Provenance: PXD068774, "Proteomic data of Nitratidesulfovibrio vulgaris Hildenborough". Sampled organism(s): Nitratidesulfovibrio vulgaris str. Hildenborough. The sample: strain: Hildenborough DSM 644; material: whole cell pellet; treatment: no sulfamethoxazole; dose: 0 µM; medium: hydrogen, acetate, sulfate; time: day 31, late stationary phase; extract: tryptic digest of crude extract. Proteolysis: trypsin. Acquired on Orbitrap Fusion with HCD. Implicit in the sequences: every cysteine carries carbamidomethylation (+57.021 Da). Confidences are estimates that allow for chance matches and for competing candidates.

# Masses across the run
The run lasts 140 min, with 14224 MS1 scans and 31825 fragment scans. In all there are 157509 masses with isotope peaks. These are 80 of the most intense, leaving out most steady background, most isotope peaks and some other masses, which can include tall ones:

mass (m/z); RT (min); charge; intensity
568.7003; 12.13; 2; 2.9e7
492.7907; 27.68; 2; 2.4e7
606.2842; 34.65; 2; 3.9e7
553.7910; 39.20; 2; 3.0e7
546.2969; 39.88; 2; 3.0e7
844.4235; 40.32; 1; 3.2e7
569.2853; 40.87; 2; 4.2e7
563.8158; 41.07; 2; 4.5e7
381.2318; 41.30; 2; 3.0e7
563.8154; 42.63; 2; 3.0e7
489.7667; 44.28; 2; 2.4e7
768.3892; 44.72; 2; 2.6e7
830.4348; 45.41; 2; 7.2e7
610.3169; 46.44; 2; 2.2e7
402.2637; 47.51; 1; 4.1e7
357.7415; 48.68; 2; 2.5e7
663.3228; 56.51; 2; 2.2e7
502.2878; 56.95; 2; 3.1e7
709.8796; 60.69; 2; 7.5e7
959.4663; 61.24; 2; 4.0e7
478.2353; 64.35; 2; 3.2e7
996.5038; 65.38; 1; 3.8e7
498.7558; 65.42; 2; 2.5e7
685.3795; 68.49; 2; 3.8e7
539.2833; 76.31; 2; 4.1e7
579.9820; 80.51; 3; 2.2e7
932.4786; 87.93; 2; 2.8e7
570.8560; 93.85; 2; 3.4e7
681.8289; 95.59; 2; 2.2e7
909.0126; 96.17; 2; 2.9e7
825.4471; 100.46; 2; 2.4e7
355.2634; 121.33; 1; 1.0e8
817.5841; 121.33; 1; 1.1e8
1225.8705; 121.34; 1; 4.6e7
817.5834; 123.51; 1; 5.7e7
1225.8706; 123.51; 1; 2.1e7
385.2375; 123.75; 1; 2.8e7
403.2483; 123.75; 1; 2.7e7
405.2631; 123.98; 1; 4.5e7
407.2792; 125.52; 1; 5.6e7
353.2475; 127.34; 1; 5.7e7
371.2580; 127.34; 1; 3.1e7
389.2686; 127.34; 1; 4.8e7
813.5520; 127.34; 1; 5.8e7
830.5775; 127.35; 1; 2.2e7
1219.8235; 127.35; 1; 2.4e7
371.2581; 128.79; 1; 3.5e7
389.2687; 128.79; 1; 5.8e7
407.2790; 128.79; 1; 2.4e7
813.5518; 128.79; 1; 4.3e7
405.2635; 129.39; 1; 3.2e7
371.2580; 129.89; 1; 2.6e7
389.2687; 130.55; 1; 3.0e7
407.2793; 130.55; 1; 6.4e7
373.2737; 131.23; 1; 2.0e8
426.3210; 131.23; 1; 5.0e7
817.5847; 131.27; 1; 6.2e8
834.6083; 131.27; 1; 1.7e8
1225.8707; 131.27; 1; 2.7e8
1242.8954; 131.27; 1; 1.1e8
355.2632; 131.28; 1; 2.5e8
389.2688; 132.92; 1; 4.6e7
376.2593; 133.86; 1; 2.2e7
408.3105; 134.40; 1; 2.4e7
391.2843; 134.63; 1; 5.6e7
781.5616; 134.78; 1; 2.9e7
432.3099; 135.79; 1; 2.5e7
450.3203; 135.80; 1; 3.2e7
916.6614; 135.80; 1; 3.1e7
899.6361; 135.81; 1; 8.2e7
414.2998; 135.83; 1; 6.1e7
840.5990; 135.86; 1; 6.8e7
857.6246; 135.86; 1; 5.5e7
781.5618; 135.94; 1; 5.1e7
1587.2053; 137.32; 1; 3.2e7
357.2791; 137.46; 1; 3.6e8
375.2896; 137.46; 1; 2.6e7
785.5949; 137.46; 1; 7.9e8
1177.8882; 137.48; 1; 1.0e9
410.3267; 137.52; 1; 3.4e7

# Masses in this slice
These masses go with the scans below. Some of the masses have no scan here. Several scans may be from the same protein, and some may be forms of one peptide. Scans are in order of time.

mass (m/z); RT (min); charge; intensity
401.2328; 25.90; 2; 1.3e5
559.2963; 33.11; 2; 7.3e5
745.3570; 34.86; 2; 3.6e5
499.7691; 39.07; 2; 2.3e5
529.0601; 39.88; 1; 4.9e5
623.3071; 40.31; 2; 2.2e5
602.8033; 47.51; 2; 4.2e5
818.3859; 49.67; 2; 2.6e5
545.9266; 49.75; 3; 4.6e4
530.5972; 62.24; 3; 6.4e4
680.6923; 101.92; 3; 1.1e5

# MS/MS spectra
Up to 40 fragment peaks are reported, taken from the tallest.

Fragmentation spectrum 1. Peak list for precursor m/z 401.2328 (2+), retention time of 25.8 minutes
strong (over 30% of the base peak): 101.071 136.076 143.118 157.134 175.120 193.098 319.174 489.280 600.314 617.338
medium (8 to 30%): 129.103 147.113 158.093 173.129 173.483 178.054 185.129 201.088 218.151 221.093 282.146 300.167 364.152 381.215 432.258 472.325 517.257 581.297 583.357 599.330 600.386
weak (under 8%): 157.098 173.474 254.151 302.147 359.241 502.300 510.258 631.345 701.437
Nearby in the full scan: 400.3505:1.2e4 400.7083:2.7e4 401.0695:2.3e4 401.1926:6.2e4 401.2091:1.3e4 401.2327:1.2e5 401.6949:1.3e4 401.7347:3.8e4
ID: ALQGIGSR [99%]
Interpreted peaks: imm(Q) (101.071), a2 (157.134), y1-NH3 (158.093), y1 (175.120), b2 (185.129), y6-H2O^2 (300.167), y3-NH3 (302.147), y3 (319.174), y4 (432.258), y5 (489.280), y6-H2O (599.330), y6-NH3 (600.314), y6 (617.338)

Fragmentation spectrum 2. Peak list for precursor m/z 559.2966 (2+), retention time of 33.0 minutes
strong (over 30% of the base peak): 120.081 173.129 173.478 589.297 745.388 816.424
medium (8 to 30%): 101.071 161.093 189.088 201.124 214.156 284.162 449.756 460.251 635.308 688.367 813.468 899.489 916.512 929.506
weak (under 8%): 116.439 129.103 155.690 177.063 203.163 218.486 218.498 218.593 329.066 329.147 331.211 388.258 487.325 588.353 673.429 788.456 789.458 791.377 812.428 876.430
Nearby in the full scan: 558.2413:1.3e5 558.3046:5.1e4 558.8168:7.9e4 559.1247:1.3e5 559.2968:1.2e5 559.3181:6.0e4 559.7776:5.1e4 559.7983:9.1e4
ID: TSIAGVEEVGR [99%]
Interpreted peaks: a2 (161.093), internal SI-CO (173.129), b2 (189.088), internal SI (201.124), b3-H2O (284.162), y3 (331.211), y4 (460.251), y5 (589.297), y6 (688.367), y7 (745.388), y8 (816.424), y9 (929.506)

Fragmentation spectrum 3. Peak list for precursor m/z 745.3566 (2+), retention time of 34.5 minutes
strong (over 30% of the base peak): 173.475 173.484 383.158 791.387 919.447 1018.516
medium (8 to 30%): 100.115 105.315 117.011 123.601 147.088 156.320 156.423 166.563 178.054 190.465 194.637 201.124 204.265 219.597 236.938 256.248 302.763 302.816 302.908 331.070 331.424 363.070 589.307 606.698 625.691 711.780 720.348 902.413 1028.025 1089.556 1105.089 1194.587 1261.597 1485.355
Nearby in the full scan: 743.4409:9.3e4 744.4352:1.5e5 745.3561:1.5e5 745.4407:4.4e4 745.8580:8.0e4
ID: EVGDAVQAMQSQAR [99%]
Interpreted peaks: a2 (201.124), b4-H2O (383.158), y5 (589.307), y6 (720.348), y7 (791.387), y8-NH3 (902.413), y8 (919.447), y9 (1018.516), y10 (1089.556), y12 (1261.597)

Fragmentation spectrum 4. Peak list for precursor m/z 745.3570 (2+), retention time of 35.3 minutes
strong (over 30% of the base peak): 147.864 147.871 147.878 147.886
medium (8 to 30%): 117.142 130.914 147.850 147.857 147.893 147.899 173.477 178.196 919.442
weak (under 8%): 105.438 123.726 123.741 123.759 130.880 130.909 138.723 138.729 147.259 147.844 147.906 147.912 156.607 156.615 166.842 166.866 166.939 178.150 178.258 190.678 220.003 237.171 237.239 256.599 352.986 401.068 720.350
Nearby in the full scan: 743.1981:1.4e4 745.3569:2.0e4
ID: EVGDAVQAMQSQAR [60%]
Interpreted peaks: y6 (720.350), y8 (919.442)

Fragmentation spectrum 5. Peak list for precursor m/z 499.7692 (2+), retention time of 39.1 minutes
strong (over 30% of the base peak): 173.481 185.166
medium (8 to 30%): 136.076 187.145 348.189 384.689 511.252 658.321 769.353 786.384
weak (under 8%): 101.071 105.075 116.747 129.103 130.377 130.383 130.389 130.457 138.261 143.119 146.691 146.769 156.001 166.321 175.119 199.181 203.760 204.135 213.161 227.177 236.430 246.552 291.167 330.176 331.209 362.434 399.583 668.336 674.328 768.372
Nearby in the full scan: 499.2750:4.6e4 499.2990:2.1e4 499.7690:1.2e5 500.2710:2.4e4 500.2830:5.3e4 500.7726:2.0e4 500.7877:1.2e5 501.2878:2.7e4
ID: LVQFYGSGK [99%]
Interpreted peaks: imm(Q) (101.071), y1-H2O (129.103), imm(Y) (136.076), a2 (185.166), y2 (204.135), b2 (213.161), y3 (291.167), y4-H2O (330.176), y4 (348.189), y7-H2O^2 (384.689), y5 (511.252), y6 (658.321), y7-H2O (768.372), y7-NH3 (769.353), y7 (786.384)

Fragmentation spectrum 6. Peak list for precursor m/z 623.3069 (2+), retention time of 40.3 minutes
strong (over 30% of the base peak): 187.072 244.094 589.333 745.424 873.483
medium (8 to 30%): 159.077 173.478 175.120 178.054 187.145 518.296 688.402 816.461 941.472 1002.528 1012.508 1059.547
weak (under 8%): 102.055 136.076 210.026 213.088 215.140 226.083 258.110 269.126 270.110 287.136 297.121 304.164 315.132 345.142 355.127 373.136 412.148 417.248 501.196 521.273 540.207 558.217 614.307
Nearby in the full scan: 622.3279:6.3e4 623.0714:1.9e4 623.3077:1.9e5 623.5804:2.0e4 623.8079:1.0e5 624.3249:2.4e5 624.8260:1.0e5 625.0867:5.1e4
ID: DAGEGAGVATLER [99%]
Interpreted peaks: imm(E) (102.055), a2 (159.077), y1 (175.120), b2 (187.072), internal TL-CO (187.145), internal TL (215.140), b3-H2O (226.083), b3 (244.094), internal AGE (258.110), y2-NH3 (287.136), y2 (304.164), internal AGEG (315.132), a4 (345.142), b4-H2O (355.127), b4 (373.136), b5-H2O (412.148), y3 (417.248), b6 (501.196), y4 (518.296), y11-H2O^2 (521.273), b7-H2O (540.207), b7 (558.217), y5 (589.333), prec-H2O^2 (614.307), y6 (688.402), y7 (745.424), y8 (816.461), y9 (873.483), y10 (1002.528), y11 (1059.547)

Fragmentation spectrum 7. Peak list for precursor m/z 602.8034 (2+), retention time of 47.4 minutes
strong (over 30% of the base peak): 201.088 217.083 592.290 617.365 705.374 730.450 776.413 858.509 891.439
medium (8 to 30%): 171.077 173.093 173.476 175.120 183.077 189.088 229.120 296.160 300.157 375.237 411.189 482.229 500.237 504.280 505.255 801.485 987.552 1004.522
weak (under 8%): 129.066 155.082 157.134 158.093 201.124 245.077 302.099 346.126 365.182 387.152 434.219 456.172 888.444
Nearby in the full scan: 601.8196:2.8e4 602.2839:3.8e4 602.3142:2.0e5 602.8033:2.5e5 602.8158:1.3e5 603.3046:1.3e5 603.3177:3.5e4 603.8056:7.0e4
ID: EALDAISAMQR [99%]
Interpreted peaks: y1-NH3 (158.093), a2 (173.093), y1 (175.120), b2-H2O (183.077), b2 (201.088), internal IS (201.124), internal LD (229.120), b3-H2O (296.160), internal ALD (300.157), b4-H2O (411.189), y3 (434.219), b5-H2O (482.229), b5 (500.237), y4 (505.255), y5 (592.290), y6 (705.374), y7 (776.413), y8 (891.439), y9 (1004.522)
Further peaks fit a co-eluting peptide: TDEGALLETVR/2 at m/z 602.31, with b2 (217.083), b3 (346.126), y3 (375.237), y4 (504.280), y5 (617.365), y6 (730.450), y7 (801.485), y8 (858.509), y9 (987.552)

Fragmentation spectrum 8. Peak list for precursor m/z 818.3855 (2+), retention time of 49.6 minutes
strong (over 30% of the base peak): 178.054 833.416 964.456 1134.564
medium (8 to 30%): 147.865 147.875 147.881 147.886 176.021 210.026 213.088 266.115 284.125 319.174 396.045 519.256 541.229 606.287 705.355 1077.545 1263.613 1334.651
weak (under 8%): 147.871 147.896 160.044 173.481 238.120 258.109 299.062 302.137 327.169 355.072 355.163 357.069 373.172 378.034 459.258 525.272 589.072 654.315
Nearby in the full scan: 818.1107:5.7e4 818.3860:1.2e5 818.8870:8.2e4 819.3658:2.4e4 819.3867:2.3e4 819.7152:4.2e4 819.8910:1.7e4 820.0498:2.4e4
ID: ETAAEGLMQVSAEGSR [99%]
Interpreted peaks: b2-H2O (213.088), internal AEG (258.109), b3-H2O (284.125), b3 (302.137), y3 (319.174), b4-H2O (355.163), b4 (373.172), y5 (519.256), b6-H2O (541.229), y6 (606.287), b7-H2O (654.315), y7 (705.355), y8 (833.416), y9 (964.456), y10 (1077.545), y11 (1134.564), y12 (1263.613), y13 (1334.651)

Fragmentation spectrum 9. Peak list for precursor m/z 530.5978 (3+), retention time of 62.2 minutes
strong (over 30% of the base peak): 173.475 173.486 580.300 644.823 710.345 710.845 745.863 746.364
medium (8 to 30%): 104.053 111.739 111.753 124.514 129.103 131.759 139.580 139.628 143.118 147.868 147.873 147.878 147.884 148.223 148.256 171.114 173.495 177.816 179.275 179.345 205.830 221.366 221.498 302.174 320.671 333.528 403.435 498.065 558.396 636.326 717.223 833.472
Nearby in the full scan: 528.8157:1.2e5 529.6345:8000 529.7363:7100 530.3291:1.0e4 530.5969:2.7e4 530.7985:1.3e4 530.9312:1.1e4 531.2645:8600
ID: VAMESAARPEEMLR [90%]
Interpreted peaks: imm(M) (104.053), a2 (143.118), b2 (171.114), y10^2 (580.300), y11^2 (644.823), y12^2 (710.345), y12^2 isotope (710.845), y13^2 (745.863), y13^2 isotope (746.364)

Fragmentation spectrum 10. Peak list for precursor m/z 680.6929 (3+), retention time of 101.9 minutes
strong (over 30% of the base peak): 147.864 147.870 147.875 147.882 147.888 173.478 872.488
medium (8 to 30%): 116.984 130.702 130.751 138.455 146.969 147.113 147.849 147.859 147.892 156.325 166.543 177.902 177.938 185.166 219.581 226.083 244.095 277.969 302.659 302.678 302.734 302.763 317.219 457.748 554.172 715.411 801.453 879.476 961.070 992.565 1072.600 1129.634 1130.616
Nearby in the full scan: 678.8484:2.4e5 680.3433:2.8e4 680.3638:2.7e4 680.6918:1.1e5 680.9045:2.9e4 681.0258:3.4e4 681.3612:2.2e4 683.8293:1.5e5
ID: ENPDLAASLGSLAEQVQGLK [90%]
Interpreted peaks: y1 (147.113), b2-H2O (226.083), b2 (244.095), y3 (317.219), y7 (801.453), y8 (872.488), y10 (1072.600), y11 (1129.634)

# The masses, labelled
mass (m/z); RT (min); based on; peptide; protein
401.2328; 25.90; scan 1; ALQGIGSR; Methyl-accepting chemotaxis protein (Q72FP3)
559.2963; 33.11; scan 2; TSIAGVEEVGR; Methyl-accepting chemotaxis protein (Q72FP3)
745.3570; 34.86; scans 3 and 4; EVGDAVQAMQSQAR; Methyl-accepting chemotaxis protein (Q72FP3)
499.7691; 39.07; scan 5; LVQFYGSGK; Methyl-accepting chemotaxis protein (Q72FP3)
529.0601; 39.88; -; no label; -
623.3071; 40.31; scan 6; DAGEGAGVATLER; Methyl-accepting chemotaxis protein (Q72FP3)
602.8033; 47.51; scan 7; EALDAISAMQR; Methyl-accepting chemotaxis protein (Q72FP3)
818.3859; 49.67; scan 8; ETAAEGLMQVSAEGSR; Methyl-accepting chemotaxis protein (Q72FP3)
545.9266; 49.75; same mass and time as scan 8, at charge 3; ETAAEGLMQVSAEGSR; Methyl-accepting chemotaxis protein (Q72FP3)
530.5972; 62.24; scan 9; VAMESAARPEEMLR; Methyl-accepting chemotaxis protein (Q72FP3)
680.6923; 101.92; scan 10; ENPDLAASLGSLAEQVQGLK; Methyl-accepting chemotaxis protein (Q72FP3)

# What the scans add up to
- Scans 1, 2, 3, 5, 6, 7, 8, 9 and 10: 9 peptides of Methyl-accepting chemotaxis protein (DVU_0170, Q72FP3). These scans cover residues 36-73, 90-123, 344-354, 428-452 and 523-530 of its 689 residues. Scan 4 may belong here too.